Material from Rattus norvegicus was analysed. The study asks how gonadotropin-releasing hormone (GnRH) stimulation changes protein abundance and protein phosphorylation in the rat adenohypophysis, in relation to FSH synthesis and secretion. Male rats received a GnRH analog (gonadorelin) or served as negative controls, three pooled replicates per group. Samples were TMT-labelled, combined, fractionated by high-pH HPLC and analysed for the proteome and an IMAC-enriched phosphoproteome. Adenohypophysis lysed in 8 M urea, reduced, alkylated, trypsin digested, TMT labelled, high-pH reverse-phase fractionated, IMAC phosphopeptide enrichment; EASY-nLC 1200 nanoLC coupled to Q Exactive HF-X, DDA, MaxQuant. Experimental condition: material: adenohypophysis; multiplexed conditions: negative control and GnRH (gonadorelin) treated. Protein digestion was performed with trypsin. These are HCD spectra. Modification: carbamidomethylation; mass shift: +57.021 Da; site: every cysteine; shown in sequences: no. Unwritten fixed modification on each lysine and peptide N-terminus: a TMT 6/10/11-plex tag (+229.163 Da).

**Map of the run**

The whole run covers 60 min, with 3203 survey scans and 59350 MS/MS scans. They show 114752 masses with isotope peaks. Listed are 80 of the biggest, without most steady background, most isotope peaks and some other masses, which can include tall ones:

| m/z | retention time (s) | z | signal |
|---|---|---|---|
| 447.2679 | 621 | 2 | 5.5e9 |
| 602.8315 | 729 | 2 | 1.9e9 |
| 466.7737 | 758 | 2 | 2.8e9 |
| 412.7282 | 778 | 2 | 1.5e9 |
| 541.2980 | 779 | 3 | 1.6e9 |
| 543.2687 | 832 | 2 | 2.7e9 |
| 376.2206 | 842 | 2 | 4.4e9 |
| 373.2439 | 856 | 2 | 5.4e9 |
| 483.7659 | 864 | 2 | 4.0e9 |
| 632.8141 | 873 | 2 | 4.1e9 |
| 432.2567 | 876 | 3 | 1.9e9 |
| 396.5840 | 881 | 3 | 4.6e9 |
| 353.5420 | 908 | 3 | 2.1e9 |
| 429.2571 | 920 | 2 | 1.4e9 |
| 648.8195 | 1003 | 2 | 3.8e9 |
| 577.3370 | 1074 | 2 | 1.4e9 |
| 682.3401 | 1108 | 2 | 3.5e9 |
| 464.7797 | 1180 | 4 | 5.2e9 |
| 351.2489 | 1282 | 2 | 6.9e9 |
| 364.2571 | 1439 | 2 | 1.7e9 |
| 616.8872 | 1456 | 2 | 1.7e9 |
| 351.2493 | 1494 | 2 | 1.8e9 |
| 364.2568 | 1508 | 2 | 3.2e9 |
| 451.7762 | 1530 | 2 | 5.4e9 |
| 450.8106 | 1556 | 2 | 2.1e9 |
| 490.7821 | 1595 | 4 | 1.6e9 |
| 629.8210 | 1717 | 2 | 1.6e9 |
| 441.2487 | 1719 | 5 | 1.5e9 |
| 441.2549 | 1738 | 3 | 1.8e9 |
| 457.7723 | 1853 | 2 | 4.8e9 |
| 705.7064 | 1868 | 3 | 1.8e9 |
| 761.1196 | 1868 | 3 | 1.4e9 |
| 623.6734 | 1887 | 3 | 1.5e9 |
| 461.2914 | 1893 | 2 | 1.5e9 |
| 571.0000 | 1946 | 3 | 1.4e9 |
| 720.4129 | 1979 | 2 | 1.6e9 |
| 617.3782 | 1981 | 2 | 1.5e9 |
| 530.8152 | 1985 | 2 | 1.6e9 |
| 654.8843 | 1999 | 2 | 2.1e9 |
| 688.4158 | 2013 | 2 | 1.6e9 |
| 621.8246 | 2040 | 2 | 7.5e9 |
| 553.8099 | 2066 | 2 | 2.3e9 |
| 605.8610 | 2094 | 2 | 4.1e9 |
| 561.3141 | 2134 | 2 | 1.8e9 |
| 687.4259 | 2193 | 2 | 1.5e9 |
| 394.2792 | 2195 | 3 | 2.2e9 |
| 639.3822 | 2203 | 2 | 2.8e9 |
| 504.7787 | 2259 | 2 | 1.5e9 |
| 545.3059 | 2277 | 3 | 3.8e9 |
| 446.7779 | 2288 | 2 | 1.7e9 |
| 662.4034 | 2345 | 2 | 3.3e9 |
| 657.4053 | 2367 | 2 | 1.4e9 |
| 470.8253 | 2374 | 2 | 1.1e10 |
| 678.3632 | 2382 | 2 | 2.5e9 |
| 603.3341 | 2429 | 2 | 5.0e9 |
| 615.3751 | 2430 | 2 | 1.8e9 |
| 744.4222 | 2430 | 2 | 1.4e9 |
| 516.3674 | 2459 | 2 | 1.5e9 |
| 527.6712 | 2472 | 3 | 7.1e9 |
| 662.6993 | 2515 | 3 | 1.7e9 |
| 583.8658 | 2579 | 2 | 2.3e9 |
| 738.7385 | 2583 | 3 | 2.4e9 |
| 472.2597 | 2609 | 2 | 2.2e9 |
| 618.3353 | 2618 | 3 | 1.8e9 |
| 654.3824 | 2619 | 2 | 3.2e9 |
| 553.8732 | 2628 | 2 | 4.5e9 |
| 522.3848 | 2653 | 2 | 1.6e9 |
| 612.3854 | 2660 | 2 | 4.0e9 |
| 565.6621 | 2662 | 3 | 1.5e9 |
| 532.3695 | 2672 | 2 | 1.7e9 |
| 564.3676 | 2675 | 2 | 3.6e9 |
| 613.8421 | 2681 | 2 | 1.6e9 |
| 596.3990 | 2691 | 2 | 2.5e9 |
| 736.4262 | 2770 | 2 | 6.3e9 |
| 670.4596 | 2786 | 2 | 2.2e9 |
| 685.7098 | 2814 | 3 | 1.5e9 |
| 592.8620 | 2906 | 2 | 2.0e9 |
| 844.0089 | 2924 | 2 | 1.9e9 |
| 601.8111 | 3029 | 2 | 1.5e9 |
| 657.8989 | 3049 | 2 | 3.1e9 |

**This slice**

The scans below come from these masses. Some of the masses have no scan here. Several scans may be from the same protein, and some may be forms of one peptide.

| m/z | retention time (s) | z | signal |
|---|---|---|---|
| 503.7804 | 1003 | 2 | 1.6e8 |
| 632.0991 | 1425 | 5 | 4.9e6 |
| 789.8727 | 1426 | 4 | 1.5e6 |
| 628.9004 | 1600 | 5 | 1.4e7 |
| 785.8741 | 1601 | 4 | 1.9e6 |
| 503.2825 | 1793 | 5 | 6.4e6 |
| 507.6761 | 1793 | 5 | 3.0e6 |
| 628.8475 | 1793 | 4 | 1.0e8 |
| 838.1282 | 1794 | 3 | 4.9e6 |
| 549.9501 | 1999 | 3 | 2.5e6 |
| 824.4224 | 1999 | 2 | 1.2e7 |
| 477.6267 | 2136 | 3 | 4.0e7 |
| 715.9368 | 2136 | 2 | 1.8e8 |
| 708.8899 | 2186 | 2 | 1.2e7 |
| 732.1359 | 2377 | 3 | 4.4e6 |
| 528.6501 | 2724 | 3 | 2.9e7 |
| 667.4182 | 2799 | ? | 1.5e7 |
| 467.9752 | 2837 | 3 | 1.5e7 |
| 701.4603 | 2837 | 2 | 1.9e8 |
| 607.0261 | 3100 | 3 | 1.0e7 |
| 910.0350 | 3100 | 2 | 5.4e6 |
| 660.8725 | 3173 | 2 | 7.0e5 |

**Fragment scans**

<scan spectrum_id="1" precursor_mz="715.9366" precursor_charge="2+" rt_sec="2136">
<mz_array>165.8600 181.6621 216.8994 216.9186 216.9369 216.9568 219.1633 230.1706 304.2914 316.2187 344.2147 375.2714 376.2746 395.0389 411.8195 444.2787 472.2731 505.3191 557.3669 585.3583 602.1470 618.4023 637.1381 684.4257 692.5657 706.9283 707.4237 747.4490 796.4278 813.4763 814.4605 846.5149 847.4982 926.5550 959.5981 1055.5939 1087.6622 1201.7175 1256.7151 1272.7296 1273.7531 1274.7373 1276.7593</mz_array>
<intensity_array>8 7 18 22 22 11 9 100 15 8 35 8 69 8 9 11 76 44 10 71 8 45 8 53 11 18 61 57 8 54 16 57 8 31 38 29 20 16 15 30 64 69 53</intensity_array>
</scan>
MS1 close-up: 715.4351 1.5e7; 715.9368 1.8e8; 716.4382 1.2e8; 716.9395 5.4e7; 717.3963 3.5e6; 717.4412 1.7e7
Possible peptides:
1. NQLVEIEK, 99%
Matched peaks: 376.2746 y1+ | 505.3191 y2+ | 618.4023 y3+ | 747.4490 y4+ | 846.5149 y5+ | 959.5981 y6+ | 1087.6622 y7+ | 344.2147 b1+ | 472.2731 b2+ | 585.3583 b3+ | 684.4257 b4+ | 813.4763 b5+ | 926.5550 b6+ | 1055.5939 b7+ | 316.2187 a1+ | 444.2787 a2+ | 557.3669 a3+ | 706.9283 precursor-H2O++ | 707.4237 precursor-NH3++ | 230.1706 tag ion

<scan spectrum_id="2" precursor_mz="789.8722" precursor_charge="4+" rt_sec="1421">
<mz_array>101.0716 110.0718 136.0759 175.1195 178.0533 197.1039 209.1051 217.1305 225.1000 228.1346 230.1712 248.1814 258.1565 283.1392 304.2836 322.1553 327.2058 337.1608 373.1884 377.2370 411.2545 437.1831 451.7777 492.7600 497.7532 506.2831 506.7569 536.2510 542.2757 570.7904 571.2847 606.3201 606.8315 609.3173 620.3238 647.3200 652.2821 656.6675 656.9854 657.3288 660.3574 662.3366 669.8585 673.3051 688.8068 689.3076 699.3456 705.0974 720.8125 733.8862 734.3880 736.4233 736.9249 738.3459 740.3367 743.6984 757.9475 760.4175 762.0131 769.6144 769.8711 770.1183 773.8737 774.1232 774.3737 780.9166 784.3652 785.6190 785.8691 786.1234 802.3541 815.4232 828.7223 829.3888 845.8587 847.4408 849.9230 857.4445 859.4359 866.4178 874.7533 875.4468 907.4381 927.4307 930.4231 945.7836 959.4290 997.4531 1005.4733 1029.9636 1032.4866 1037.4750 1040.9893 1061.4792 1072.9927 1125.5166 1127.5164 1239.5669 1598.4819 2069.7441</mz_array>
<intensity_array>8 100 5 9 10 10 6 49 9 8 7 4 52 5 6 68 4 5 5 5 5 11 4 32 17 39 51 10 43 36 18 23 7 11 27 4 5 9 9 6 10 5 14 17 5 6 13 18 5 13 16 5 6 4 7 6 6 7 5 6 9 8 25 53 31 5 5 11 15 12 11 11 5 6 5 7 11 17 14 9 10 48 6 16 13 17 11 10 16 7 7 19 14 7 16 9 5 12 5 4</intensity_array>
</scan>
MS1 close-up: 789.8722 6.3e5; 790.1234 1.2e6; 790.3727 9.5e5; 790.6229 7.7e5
Possible peptides:
1. FEPGQSHAGVVQYSHNQMQEHVDM[Oxidation]R, 99%
Matched peaks: 175.1195 y1+ | 322.1553 y2+ | 437.1831 y3+ | 536.2510 y4+ | 673.3051 y5+ | 337.1608 y5++ | 802.3541 y6+ | 930.4231 y7+ | 652.2821 y10++ | 720.8125 y11++ | 845.8587 y13++ | 959.4290 y15++ | 1037.4750 y17++ | 1072.9927 y18++ | 927.4307 y24+++ | 377.2370 b1+ | 506.2831 b2+ | 660.3574 b4+ | 875.4468 b6+ | 506.7569 b7++ | 542.2757 b8++ | 570.7904 b9++ | 620.3238 b10++ | 669.8585 b11++ | 733.8862 b12++ | 815.4232 b13++ | 656.6675 b16+++ | 699.3456 b17+++ | 828.7223 b20+++ | 907.4381 b22+++ | 945.7836 b23+++ | 258.1565 y2-CH4SO+ | 609.3173 y5-CH4SO+ | 866.4178 y7-CH4SO+ | 997.4531 y8-CH4SO+ | 1125.5166 y9-CH4SO+ | 1239.5669 y10-CH4SO+ | 1005.4733 y17-CH4SO++ | 1040.9893 y18-CH4SO++ | 857.4445 b6-H2O+ | 497.7532 b7-H2O++ | 849.9230 b14-H2O++ | 773.8737 precursor-CH4SO++++ | 785.6190 precursor-NH3++++ | 197.1039 int SH-CO | 209.1051 int HA | 225.1000 int SH | 228.1346 int VQ | 283.1392 int PGQ | 327.2058 int VVQ | 101.0716 Q immonium | 110.0718 H immonium | 136.0759 Y immonium | 230.1712 tag ion | 734.3880 b12++ 13C | 774.1232 precursor-CH4SO++++ 13C | 774.3737 precursor-CH4SO++++ 13C2 | 785.8691 precursor-NH3++++ 13C | 786.1234 precursor-NH3++++ 13C2

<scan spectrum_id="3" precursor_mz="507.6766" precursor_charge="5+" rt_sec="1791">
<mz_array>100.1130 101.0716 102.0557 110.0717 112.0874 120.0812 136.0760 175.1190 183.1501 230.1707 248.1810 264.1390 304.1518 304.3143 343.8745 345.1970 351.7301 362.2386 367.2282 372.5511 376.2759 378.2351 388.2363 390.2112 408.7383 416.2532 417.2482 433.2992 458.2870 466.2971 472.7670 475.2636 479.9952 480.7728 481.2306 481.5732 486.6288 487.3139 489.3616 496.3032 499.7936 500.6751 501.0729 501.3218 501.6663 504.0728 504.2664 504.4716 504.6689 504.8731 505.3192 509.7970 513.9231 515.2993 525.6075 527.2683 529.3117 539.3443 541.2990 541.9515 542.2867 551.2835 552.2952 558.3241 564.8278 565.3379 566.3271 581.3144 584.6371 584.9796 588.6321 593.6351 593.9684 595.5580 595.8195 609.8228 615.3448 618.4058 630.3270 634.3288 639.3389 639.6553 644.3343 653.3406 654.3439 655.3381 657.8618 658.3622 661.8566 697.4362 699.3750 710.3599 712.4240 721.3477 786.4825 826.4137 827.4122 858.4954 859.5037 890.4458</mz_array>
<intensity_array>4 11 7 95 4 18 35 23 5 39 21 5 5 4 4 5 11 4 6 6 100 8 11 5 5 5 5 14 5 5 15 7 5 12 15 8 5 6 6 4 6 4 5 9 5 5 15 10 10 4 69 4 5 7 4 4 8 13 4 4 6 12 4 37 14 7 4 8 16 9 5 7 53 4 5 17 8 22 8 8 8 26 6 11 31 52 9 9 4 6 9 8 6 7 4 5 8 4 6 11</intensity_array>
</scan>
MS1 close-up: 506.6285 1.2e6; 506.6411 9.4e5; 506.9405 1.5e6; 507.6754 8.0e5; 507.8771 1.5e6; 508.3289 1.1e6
Possible peptides: no confident match

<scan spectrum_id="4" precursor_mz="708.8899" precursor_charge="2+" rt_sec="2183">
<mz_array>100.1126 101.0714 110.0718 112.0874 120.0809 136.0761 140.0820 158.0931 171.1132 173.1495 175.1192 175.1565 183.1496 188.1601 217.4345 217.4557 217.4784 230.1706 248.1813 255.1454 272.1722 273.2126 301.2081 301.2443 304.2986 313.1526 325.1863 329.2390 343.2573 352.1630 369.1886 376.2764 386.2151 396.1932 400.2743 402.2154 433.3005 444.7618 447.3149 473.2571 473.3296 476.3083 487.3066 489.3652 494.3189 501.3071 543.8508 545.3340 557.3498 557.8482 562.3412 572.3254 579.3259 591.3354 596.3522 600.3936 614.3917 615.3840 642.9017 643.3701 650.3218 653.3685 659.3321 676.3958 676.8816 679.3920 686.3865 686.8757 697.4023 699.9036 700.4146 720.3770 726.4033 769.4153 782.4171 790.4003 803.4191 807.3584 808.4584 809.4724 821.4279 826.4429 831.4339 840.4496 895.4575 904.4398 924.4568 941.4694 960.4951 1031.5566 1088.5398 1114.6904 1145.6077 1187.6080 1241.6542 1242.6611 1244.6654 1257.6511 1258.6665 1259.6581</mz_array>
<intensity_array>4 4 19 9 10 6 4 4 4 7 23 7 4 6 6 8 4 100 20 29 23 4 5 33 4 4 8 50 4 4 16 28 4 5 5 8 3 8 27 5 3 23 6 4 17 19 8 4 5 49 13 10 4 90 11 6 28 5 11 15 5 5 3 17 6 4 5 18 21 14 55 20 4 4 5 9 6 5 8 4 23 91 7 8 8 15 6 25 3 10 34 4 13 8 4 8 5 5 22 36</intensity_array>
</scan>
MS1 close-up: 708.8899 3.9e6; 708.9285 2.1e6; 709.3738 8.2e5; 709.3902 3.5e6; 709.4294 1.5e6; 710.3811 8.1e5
Possible peptides:
1. VFN[Deamidated]ETPINPR, 99%
Matched peaks: 175.1192 y1+ | 272.1722 y2+ | 386.2151 y3+ | 596.3522 y5+ | 697.4023 y6+ | 826.4429 y7+ | 941.4694 y8+ | 1088.5398 y9+ | 329.2390 b1+ | 476.3083 b2+ | 591.3354 b3+ | 720.3770 b4+ | 821.4279 b5+ | 1031.5566 b7+ | 1145.6077 b8+ | 1242.6611 b9+ | 158.0931 y1-NH3+ | 255.1454 y2-NH3+ | 369.1886 y3-NH3+ | 579.3259 y5-NH3+ | 679.3920 y6-H2O+ | 803.4191 b5-H2O+ | 301.2443 a1+ | 325.1863 int PIN | 112.0874 R-NH3 immonium | 120.0809 F immonium | 230.1706 tag ion

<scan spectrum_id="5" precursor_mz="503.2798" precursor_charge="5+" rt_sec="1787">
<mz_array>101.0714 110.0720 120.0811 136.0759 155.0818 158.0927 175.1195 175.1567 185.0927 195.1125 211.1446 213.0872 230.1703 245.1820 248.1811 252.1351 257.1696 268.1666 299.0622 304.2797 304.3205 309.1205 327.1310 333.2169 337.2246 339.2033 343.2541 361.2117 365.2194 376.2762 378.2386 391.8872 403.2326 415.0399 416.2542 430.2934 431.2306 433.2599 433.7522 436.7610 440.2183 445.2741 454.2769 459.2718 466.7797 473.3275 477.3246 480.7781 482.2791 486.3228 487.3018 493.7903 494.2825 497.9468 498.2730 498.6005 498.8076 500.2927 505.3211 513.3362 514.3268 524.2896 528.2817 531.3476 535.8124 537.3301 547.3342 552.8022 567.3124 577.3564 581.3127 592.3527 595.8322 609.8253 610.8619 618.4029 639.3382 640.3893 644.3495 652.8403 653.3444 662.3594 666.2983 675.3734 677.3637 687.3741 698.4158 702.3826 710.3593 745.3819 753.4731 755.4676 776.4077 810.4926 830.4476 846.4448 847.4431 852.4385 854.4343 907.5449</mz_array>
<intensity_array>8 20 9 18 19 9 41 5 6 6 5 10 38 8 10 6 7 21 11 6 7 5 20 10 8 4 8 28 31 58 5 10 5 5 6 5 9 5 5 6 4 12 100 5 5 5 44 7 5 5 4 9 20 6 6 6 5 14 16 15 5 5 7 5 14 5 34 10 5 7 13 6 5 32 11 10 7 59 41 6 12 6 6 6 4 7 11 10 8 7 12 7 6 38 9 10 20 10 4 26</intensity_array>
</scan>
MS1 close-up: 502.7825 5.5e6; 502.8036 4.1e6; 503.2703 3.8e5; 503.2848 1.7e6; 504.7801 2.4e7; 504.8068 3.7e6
Possible peptides:
1. KDEESGGGSNPLQHLEK, 99%
Matched peaks: 376.2762 y1+ | 505.3211 y2+ | 618.4029 y3+ | 755.4676 y4+ | 378.2386 y4++ | 498.8076 y6++ | 547.3342 y7++ | 365.2194 y7+++ | 403.2326 y8+++ | 416.2542 b3++ | 480.7781 b4++ | 524.2896 b5++ | 552.8022 b6++ | 581.3127 b7++ | 609.8253 b8++ | 653.3444 b9++ | 710.3593 b10++ | 487.3018 y2-H2O+ | 433.2599 y5-H2O++ | 433.7522 y5-NH3++ | 595.8322 y8-NH3++ | 339.2033 int PLQ | 101.0714 Q immonium | 110.0720 H immonium | 230.1703 tag ion

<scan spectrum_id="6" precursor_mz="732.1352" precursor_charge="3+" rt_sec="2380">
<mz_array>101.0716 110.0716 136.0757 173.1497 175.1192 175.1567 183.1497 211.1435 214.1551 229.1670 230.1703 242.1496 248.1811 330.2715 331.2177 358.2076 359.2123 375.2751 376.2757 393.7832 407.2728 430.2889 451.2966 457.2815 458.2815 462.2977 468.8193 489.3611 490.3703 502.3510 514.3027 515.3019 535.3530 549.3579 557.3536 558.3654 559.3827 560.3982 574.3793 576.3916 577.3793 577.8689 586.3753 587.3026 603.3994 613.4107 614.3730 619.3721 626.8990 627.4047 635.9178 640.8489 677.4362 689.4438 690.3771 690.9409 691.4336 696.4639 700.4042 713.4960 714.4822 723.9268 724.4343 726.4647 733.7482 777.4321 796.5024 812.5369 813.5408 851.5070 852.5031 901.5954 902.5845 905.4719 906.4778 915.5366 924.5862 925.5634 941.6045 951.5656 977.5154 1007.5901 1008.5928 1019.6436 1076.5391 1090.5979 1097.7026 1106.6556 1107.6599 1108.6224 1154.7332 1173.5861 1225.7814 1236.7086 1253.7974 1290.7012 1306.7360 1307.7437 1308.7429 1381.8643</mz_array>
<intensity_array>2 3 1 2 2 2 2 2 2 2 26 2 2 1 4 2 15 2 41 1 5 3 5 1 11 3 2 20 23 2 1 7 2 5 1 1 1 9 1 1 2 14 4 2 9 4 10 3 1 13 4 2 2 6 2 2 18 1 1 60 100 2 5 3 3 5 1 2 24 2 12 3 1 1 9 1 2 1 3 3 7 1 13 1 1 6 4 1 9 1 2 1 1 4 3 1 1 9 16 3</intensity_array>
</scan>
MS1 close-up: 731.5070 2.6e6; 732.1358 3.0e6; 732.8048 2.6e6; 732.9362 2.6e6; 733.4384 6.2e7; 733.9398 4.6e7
Possible peptides:
1. KGAVSPVGVQPILNK, 90%
2. KGAVSPVGVQPINLK, 10%
Matched peaks for the leading candidate: 376.2757 y1+ | 603.3994 y3+ | 813.5408 y5+ | 407.2728 y5++ | 941.6045 y6+ | 901.5954 b5+ | 451.2966 b5++ | 1097.7026 b7+ | 549.3579 b7++ | 1154.7332 b8+ | 577.8689 b8++ | 1253.7974 b9+ | 627.4047 b9++ | 1381.8643 b10+ | 691.4336 b10++ | 796.5024 b12++ | 586.3753 y3-NH3+ | 726.4647 precursor-NH3+++ | 101.0716 Q immonium | 230.1703 tag ion

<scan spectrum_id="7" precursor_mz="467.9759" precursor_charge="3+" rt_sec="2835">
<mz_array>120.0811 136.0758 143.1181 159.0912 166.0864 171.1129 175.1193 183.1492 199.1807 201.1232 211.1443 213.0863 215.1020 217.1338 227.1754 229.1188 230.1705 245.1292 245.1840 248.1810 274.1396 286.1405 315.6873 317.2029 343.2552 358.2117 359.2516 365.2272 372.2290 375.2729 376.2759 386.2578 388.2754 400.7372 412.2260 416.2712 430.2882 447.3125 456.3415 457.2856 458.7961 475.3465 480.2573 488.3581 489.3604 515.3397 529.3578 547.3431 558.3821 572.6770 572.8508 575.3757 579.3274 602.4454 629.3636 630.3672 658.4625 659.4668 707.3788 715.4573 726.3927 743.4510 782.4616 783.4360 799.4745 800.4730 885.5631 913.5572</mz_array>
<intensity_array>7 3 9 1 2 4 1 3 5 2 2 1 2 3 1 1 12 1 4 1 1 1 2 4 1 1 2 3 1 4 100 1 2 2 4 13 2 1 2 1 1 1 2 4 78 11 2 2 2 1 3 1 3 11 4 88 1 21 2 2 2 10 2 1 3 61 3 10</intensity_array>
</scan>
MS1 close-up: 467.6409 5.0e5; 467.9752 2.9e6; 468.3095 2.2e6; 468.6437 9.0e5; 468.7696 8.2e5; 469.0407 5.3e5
Possible peptides:
1. SVVDIGLIK, 99%
Matched peaks: 376.2759 y1+ | 489.3604 y2+ | 245.1840 y2++ | 602.4454 y3+ | 659.4668 y4+ | 317.2029 b1+ | 416.2712 b2+ | 515.3397 b3+ | 630.3672 b4+ | 743.4510 b5+ | 800.4730 b6+ | 913.5572 b7+ | 359.2516 y1-NH3+ | 782.4616 b6-H2O+ | 388.2754 a2+ | 715.4573 a5+ | 885.5631 a7+ | 143.1181 int IG-CO | 171.1129 int IG | 199.1807 int LI-CO | 201.1232 int DI-CO | 215.1020 int VD | 227.1754 int LI | 229.1188 int DI | 286.1405 int DIG | 230.1705 tag ion

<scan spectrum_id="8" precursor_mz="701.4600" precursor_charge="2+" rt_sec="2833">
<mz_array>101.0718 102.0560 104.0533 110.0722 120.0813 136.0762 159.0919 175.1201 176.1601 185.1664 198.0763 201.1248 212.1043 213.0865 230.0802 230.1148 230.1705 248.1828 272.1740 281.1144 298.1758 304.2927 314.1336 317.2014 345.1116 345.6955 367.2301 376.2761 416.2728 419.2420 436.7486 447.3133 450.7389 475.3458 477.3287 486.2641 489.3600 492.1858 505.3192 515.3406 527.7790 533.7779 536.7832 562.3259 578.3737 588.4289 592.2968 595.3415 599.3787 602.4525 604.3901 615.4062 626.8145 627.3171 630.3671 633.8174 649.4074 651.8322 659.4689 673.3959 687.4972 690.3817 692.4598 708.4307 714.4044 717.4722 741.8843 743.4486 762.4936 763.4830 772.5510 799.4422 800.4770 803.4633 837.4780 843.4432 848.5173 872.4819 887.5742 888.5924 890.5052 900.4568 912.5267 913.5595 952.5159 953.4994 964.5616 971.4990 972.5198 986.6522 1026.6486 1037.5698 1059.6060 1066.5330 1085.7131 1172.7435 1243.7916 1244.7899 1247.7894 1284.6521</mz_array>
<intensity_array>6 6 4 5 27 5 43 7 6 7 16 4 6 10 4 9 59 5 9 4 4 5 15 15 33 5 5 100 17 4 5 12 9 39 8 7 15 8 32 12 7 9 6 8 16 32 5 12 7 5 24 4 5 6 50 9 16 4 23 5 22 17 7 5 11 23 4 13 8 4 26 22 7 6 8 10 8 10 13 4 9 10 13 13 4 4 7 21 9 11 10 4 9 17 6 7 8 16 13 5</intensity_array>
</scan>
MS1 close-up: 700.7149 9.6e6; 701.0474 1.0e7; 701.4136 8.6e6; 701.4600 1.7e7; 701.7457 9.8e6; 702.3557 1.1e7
The same neutral mass as scan 7, in a different charge state and at about the same time. Recurring here: scan 7's b4+, b5+, b6+, b7+, y1+, y2+, y3+ and y4+.
Possible peptides:
1. SVVDIGLIK, 99%
Matched peaks: 376.2761 y1+ | 489.3600 y2+ | 602.4525 y3+ | 659.4689 y4+ | 772.5510 y5+ | 887.5742 y6+ | 986.6522 y7+ | 1085.7131 y8+ | 317.2014 b1+ | 416.2728 b2+ | 515.3406 b3+ | 630.3671 b4+ | 743.4486 b5+ | 800.4770 b6+ | 913.5595 b7+ | 1026.6486 b8+ | 692.4598 precursor-H2O++ | 230.1705 tag ion

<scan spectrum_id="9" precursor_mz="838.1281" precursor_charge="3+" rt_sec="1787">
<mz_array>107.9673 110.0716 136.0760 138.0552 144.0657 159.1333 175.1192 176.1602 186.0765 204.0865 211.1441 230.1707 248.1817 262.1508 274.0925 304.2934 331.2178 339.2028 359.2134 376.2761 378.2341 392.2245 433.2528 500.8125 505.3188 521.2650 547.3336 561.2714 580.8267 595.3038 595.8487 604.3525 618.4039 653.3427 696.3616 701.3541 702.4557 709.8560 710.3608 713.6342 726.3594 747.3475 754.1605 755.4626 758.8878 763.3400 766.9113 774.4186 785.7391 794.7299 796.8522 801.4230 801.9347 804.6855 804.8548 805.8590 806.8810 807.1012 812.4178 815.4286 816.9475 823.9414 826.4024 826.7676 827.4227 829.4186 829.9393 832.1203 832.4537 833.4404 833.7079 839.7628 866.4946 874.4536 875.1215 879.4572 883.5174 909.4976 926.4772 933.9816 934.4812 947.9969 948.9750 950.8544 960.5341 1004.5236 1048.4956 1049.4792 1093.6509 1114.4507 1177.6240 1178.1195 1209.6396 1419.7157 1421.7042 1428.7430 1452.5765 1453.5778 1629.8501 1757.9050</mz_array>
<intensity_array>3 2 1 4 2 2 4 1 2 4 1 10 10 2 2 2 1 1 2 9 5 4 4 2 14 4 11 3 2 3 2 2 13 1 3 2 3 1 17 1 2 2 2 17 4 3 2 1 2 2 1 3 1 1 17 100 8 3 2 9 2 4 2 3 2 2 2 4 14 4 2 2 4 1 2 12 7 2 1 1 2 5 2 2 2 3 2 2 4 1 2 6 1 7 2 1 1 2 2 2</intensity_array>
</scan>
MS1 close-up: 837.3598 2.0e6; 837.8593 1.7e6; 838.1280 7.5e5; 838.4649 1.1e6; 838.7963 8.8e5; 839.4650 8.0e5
The same neutral mass as scan 5, at another charge and at about the same time. The peaks in common include that scan's b9++, b10++, y1+, y2+, y3+, y4+, y4++ and y7++.
Possible peptides:
1. KDEESGGGSNPLQHLEK, 99%
Matched peaks: 376.2761 y1+ | 505.3188 y2+ | 618.4039 y3+ | 755.4626 y4+ | 378.2341 y4++ | 883.5174 y5+ | 1093.6509 y7+ | 547.3336 y7++ | 604.3525 y8++ | 702.4557 b2+ | 960.5341 b4+ | 653.3427 b9++ | 1419.7157 b10+ | 710.3608 b10++ | 758.8878 b11++ | 1629.8501 b12+ | 815.4286 b12++ | 1757.9050 b13+ | 879.4572 b13++ | 947.9969 b14++ | 1004.5236 b15++ | 866.4946 y5-NH3+ | 701.3541 b10-H2O++ | 832.1203 precursor-H2O+++ | 832.4537 precursor-NH3+++ | 339.2028 int PLQ | 110.0716 H immonium | 230.1707 tag ion

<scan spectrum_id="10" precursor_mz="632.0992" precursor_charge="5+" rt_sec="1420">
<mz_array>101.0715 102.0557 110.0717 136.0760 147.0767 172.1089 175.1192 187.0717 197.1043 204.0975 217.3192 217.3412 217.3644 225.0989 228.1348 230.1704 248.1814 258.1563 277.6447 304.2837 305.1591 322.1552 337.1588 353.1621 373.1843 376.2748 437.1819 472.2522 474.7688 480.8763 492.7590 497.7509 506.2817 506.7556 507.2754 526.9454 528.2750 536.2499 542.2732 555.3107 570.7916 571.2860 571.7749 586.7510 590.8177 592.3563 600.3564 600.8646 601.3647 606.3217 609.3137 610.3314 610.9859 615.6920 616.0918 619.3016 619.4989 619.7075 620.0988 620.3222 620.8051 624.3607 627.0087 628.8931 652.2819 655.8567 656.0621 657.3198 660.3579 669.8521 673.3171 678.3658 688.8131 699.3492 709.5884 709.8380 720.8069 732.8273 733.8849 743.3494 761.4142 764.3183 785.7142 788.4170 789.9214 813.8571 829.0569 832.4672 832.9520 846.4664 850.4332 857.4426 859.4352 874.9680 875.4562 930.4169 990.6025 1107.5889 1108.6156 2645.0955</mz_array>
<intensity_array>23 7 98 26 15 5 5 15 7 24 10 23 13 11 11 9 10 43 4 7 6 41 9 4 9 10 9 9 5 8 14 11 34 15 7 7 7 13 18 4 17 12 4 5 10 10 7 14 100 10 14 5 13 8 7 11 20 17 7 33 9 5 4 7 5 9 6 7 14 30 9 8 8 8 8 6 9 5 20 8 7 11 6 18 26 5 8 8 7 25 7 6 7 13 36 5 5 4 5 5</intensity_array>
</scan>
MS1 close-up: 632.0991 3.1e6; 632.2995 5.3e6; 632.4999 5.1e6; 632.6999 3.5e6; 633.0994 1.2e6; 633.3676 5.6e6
The same neutral mass as scan 2, at another charge and at about the same time. The peaks in common include that scan's y2+, y3+, y4+, y5+, y5++, y7+, y10++ and y11++.
Possible peptides:
1. FEPGQSHAGVVQYSHNQMQEHVDM[Oxidation]R, 99%
Matched peaks: 175.1192 y1+ | 322.1552 y2+ | 437.1819 y3+ | 536.2499 y4+ | 673.3171 y5+ | 337.1588 y5++ | 930.4169 y7+ | 652.2819 y10++ | 720.8069 y11++ | 480.8763 y11+++ | 764.3183 y12++ | 506.2817 b2+ | 660.3579 b4+ | 788.4170 b5+ | 875.4562 b6+ | 506.7556 b7++ | 542.2732 b8++ | 570.7916 b9++ | 620.3222 b10++ | 669.8521 b11++ | 733.8849 b12++ | 699.3492 b17+++ | 785.7142 b19+++ | 258.1563 y2-CH4SO+ | 373.1843 y3-CH4SO+ | 472.2522 y4-CH4SO+ | 609.3137 y5-CH4SO+ | 305.1591 y5-CH4SO++ | 586.7510 y9-NH3++ | 688.8131 y11-CH4SO++ | 857.4426 b6-H2O+ | 497.7509 b7-H2O++ | 619.3016 precursor-CH4SO^5 | 228.1348 int AGV | 101.0715 Q immonium | 102.0557 E immonium | 110.0717 H immonium | 136.0760 Y immonium | 230.1704 tag ion | 619.4989 precursor-CH4SO^5 13C

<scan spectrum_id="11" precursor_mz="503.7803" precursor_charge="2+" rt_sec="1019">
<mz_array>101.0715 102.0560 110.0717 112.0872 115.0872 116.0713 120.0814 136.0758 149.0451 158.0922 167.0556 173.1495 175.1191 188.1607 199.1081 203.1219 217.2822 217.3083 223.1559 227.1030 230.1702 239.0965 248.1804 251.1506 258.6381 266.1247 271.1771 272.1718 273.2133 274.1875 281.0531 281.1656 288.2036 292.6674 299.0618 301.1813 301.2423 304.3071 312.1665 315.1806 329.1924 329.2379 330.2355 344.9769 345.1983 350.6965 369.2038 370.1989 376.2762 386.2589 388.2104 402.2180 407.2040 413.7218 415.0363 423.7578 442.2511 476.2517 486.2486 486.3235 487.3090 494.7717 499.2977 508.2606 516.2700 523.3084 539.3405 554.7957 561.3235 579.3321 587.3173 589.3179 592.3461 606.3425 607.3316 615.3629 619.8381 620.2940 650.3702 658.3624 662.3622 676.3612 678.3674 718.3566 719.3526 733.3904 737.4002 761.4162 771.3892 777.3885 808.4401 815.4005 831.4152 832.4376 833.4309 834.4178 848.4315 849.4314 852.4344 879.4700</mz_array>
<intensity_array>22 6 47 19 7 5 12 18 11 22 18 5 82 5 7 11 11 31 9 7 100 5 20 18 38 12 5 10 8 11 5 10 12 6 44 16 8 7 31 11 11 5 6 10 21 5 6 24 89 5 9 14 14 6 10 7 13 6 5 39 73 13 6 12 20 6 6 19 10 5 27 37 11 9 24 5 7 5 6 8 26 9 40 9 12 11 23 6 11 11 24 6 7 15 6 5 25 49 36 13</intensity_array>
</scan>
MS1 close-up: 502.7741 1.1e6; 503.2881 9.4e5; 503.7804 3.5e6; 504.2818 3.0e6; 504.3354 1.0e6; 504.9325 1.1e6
Possible peptides:
1. DYVAPGR, 90%
Matched peaks: 175.1191 y1+ | 329.1924 y3+ | 499.2977 y5+ | 662.3622 y6+ | 345.1983 b1+ | 508.2606 b2+ | 607.3316 b3+ | 678.3674 b4+ | 832.4376 b6+ | 158.0922 y1-NH3+ | 312.1665 y3-NH3+ | 589.3179 b3-H2O+ | 579.3321 a3+ | 650.3702 a4+ | 494.7717 precursor-H2O++ | 112.0872 R-NH3 immonium | 136.0758 Y immonium | 230.1702 tag ion

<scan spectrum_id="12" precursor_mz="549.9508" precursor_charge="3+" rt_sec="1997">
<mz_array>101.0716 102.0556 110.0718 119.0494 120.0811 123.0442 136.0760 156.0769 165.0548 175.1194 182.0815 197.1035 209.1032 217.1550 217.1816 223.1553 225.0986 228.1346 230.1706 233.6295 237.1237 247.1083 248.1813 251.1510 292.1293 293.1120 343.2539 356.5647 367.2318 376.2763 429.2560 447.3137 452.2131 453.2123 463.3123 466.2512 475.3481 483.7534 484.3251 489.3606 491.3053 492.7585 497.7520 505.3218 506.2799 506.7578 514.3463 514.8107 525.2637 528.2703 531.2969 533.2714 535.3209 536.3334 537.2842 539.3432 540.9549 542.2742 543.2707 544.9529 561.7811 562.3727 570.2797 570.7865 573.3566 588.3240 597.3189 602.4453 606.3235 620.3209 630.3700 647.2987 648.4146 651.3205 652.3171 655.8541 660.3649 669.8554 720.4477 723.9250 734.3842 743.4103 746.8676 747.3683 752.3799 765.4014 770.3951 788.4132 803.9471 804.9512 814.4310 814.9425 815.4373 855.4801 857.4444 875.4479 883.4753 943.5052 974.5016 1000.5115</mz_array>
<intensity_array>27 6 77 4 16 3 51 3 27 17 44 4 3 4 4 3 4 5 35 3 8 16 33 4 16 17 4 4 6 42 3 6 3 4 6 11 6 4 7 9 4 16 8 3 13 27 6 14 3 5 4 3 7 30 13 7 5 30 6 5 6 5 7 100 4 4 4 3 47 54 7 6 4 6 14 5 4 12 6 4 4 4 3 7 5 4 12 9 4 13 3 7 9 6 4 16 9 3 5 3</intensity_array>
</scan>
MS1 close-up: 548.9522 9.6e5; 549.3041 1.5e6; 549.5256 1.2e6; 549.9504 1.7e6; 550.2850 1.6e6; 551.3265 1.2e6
Relative to scan 10, the neutral mass is about 1508.63 Da lighter. Recurring here: that scan's b2+, b5+, b6+, b7++, b8++, b9++, b10++ and b11++.
Possible peptides:
1. FEPGQSHAGVVQY, 99%
Matched peaks: 182.0815 y1+ | 506.2799 b2+ | 788.4132 b5+ | 875.4479 b6+ | 506.7578 b7++ | 542.2742 b8++ | 570.7865 b9++ | 620.3209 b10++ | 669.8554 b11++ | 292.1293 y2-H2O+ | 293.1120 y2-NH3+ | 857.4444 b6-H2O+ | 497.7520 b7-H2O++ | 533.2714 b8-H2O++ | 561.7811 b9-H2O++ | 197.1035 int SH-CO | 209.1032 int HA | 225.0986 int SH | 228.1346 int VQ | 101.0716 Q immonium | 102.0556 E immonium | 110.0718 H immonium | 120.0811 F immonium | 136.0760 Y immonium | 230.1706 tag ion

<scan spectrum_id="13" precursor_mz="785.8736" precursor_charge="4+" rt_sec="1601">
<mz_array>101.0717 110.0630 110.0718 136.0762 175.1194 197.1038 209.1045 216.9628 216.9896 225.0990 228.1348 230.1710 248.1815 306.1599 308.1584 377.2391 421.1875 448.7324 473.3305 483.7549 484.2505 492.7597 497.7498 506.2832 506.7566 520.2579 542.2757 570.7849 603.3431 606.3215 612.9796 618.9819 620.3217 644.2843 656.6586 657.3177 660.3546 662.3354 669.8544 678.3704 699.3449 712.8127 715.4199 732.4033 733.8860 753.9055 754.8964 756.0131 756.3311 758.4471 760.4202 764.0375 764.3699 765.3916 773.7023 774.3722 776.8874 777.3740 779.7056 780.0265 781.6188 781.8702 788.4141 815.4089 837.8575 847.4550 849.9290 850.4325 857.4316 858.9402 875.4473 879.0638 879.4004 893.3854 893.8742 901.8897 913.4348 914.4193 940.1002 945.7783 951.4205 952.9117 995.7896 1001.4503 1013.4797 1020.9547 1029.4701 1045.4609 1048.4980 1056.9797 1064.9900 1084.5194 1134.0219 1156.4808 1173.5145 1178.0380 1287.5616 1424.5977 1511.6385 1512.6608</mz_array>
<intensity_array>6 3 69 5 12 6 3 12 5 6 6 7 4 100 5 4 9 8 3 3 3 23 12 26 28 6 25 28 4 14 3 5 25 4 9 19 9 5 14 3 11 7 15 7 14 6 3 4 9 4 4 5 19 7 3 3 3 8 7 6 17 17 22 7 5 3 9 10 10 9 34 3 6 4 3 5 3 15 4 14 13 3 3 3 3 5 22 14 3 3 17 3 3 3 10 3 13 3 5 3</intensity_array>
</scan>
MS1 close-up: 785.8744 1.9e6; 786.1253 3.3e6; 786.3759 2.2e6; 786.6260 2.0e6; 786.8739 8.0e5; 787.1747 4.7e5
Relative to scan 10, the neutral mass is about 15.99 Da lighter. Shared peaks include that scan's b7++, b8++, b9++, b10++, b11++, b12++, b17+++ and y1+. Shifted by that mass: that scan's y2+ to 306.1599, y3+ to 421.1875, y4+ to 520.2579, y5+ to 657.3177, y7+ to 914.4193.
Possible peptides:
1. FEPGQSHAGVVQYSHNQMQEHVDMR, 99%
Matched peaks: 175.1194 y1+ | 306.1599 y2+ | 421.1875 y3+ | 520.2579 y4+ | 657.3177 y5+ | 914.4193 y7+ | 1045.4609 y8+ | 1173.5145 y9+ | 1287.5616 y10+ | 644.2843 y10++ | 712.8127 y11++ | 1511.6385 y12+ | 756.3311 y12++ | 837.8575 y13++ | 901.8897 y14++ | 951.4205 y15++ | 1029.4701 y17++ | 1064.9900 y18++ | 756.0131 y19+++ | 879.0638 y23+++ | 377.2391 b1+ | 506.2832 b2+ | 603.3431 b3+ | 660.3546 b4+ | 788.4141 b5+ | 875.4473 b6+ | 506.7566 b7++ | 542.2757 b8++ | 570.7849 b9++ | 620.3217 b10++ | 669.8544 b11++ | 733.8860 b12++ | 815.4089 b13++ | 858.9402 b14++ | 656.6586 b16+++ | 699.3449 b17+++ | 945.7783 b23+++ | 1156.4808 y9-NH3+ | 893.3854 y14-NH3++ | 1020.9547 y17-NH3++ | 857.4316 b6-H2O+ | 497.7498 b7-H2O++ | 849.9290 b14-H2O++ | 760.4202 a5+ | 847.4550 a6+ | 781.6188 precursor-NH3++++ | 197.1038 int SH-CO | 209.1045 int HA | 225.0990 int SH | 228.1348 int VQ | 101.0717 Q immonium | 110.0718 H immonium | 136.0762 Y immonium | 230.1710 tag ion | 781.8702 precursor-NH3++++ 13C | 850.4325 b14-H2O++ 13C | 879.4004 y23+++ 13C

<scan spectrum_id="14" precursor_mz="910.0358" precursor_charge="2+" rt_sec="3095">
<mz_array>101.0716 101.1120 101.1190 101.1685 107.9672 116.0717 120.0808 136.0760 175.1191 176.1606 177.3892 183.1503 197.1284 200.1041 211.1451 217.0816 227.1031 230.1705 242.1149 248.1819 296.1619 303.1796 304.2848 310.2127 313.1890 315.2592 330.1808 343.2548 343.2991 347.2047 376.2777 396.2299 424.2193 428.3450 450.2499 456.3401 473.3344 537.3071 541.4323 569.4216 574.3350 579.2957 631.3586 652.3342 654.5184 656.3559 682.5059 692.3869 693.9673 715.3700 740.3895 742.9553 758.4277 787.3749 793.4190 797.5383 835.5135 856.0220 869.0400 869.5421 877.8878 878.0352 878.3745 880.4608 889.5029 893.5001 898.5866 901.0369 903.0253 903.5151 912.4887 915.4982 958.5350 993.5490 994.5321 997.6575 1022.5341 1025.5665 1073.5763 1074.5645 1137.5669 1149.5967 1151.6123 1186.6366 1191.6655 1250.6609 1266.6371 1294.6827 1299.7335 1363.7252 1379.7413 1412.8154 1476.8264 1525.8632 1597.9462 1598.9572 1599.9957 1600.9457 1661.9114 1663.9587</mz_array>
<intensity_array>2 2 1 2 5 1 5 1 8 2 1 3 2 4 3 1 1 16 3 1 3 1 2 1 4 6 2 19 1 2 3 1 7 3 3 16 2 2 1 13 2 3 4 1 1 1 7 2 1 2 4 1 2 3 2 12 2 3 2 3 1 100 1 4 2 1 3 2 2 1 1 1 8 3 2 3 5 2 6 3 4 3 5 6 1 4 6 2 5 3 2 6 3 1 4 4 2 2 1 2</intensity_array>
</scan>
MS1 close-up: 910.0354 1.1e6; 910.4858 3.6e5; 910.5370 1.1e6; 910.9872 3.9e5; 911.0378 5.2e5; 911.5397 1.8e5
Possible peptides:
1. LLLLDTVTM[Oxidation]QVTAR, 99%
Matched peaks: 175.1191 y1+ | 347.2047 y3+ | 574.3350 y5+ | 1022.5341 y9+ | 1137.5669 y10+ | 1250.6609 y11+ | 1363.7252 y12+ | 1476.8264 y13+ | 343.2548 b1+ | 456.3401 b2+ | 569.4216 b3+ | 682.5059 b4+ | 797.5383 b5+ | 898.5866 b6+ | 997.6575 b7+ | 330.1808 y3-NH3+ | 958.5350 y9-CH4SO+ | 1299.7335 y12-CH4SO+ | 1412.8154 y13-CH4SO+ | 315.2592 a1+ | 428.3450 a2+ | 541.4323 a3+ | 654.5184 a4+ | 878.0352 precursor-CH4SO++ | 901.0369 precursor-H2O++ | 101.0716 Q immonium | 230.1705 tag ion

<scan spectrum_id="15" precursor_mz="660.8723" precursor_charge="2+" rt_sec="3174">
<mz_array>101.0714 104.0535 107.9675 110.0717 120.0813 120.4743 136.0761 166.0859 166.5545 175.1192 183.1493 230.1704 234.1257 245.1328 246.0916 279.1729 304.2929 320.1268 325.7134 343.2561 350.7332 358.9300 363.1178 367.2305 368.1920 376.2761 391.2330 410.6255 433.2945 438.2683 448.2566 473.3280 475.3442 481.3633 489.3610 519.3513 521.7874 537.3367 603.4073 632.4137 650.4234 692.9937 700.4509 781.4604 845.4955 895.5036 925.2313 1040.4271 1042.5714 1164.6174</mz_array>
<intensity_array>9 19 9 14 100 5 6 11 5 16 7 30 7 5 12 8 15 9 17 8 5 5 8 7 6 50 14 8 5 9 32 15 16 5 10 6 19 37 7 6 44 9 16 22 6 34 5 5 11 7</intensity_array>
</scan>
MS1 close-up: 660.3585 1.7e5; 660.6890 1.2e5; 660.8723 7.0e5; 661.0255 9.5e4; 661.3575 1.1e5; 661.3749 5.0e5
Possible peptides:
1. HAVLMNFLF, 99%
Matched peaks: 166.0859 y1+ | 279.1729 y2+ | 367.2305 b1+ | 438.2683 b2+ | 537.3367 b3+ | 650.4234 b4+ | 325.7134 b4++ | 781.4604 b5+ | 391.2330 b5++ | 895.5036 b6+ | 448.2566 b6++ | 1042.5714 b7+ | 521.7874 b7++ | 632.4137 b4-H2O+ | 245.1328 int LM | 246.0916 int MN | 104.0535 M immonium | 110.0717 H immonium | 120.0813 F immonium | 230.1704 tag ion

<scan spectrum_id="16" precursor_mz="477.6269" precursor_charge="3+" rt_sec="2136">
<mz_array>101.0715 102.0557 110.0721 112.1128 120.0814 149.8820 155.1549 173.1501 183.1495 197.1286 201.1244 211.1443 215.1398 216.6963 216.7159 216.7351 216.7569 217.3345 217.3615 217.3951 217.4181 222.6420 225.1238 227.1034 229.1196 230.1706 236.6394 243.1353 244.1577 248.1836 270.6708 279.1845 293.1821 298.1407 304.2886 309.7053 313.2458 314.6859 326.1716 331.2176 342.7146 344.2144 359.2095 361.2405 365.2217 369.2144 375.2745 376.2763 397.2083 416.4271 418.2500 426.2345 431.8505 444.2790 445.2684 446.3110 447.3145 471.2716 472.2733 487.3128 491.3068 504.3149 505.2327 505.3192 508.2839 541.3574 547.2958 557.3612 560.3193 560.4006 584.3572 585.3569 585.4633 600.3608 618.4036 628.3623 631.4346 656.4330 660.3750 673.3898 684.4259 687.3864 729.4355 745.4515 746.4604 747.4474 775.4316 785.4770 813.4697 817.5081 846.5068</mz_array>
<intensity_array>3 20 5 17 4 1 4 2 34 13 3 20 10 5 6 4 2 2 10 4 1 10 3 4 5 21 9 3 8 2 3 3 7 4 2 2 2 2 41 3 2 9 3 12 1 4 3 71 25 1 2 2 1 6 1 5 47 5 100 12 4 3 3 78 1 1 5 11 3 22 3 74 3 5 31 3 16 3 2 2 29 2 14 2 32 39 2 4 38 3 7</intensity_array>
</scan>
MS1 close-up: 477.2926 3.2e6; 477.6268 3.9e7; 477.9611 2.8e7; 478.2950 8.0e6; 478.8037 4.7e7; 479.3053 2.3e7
Same neutral mass as scan 1, in a different charge state and at about the same time. Shared peaks include that scan's b2+, b3+, b4+, b5+, y1+, y2+, y3+ and y4+.
Possible peptides:
1. NQLVEIEK, 99%
Matched peaks: 376.2763 y1+ | 505.3192 y2+ | 618.4036 y3+ | 309.7053 y3++ | 747.4474 y4+ | 344.2144 b1+ | 472.2733 b2+ | 585.3569 b3+ | 684.4259 b4+ | 813.4697 b5+ | 487.3128 y2-H2O+ | 244.1577 y2-H2O++ | 729.4355 y4-H2O+ | 365.2217 y4-H2O++ | 444.2790 a2+ | 557.3612 a3+ | 656.4330 a4+ | 785.4770 a5+ | 201.1244 int VE-CO | 215.1398 int EI-CO | 225.1238 int EI-H2O | 229.1196 int VE | 243.1353 int EI | 101.0715 Q immonium | 102.0557 E immonium | 230.1706 tag ion
Further peaks fit a co-eluting peptide: TSELNLDQFHDK, charge 4, m/z 477.01; its peaks: 418.2500 b2+ | 491.3068 y2+ | 547.2958 b3+ | 628.3623 y3+ | 660.3750 b4+ | 775.4316 y4+

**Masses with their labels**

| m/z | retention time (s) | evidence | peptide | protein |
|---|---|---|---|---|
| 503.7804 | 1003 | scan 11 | DYVAPGR | Hp |
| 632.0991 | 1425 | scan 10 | FEPGQSHAGVVQYSHNQMQEHVDM[Oxidation]R | Col6a1 |
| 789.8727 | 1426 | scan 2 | FEPGQSHAGVVQYSHNQMQEHVDM[Oxidation]R | Col6a1 |
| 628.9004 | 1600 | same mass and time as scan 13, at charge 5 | FEPGQSHAGVVQYSHNQMQEHVDMR | Col6a1 |
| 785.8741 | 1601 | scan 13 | FEPGQSHAGVVQYSHNQMQEHVDMR | Col6a1 |
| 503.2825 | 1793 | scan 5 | KDEESGGGSNPLQHLEK | Copg1 |
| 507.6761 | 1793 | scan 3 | unassigned | - |
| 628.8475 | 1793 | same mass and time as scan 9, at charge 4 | KDEESGGGSNPLQHLEK | Copg1 |
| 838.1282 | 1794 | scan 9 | KDEESGGGSNPLQHLEK | Copg1 |
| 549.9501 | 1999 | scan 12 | FEPGQSHAGVVQY | Col6a1 |
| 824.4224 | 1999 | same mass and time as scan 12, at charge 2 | FEPGQSHAGVVQY | Col6a1 |
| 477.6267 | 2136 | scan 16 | NQLVEIEK | Hp |
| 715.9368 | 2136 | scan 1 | NQLVEIEK | Hp |
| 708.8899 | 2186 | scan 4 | VFN[Deamidated]ETPINPR | Copg1 |
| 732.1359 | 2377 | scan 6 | KGAVSPVGVQPILNK | Hp |
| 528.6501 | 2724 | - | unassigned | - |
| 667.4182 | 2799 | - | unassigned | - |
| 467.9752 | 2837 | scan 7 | SVVDIGLIK | Hp |
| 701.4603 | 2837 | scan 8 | SVVDIGLIK | Hp |
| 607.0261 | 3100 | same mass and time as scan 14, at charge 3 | LLLLDTVTM[Oxidation]QVTAR | Copg1 |
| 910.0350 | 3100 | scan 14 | LLLLDTVTM[Oxidation]QVTAR | Copg1 |
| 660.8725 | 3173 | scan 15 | HAVLMNFLF | Copg1 |

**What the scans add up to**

- Scans 1, 6, 7, 8, 11 and 16: 4 peptides of Haptoglobin (Hp, P06866). These scans cover residues 169-176, 184-192, 212-218 and 263-277 of its 347 residues.
- Scans 2, 10, 12 and 13: 2 peptides of Collagen alpha-1(VI) chain (Col6a1, D3ZUL3). These scans cover residues 661-685 of its 1034 residues.
- Scans 4, 5, 9, 14 and 15: 4 peptides of Coatomer subunit gamma-1 (Copg1, Q4AEF8). These scans cover residues 8-24, 33-42, 394-402 and 846-859 of its 874 residues.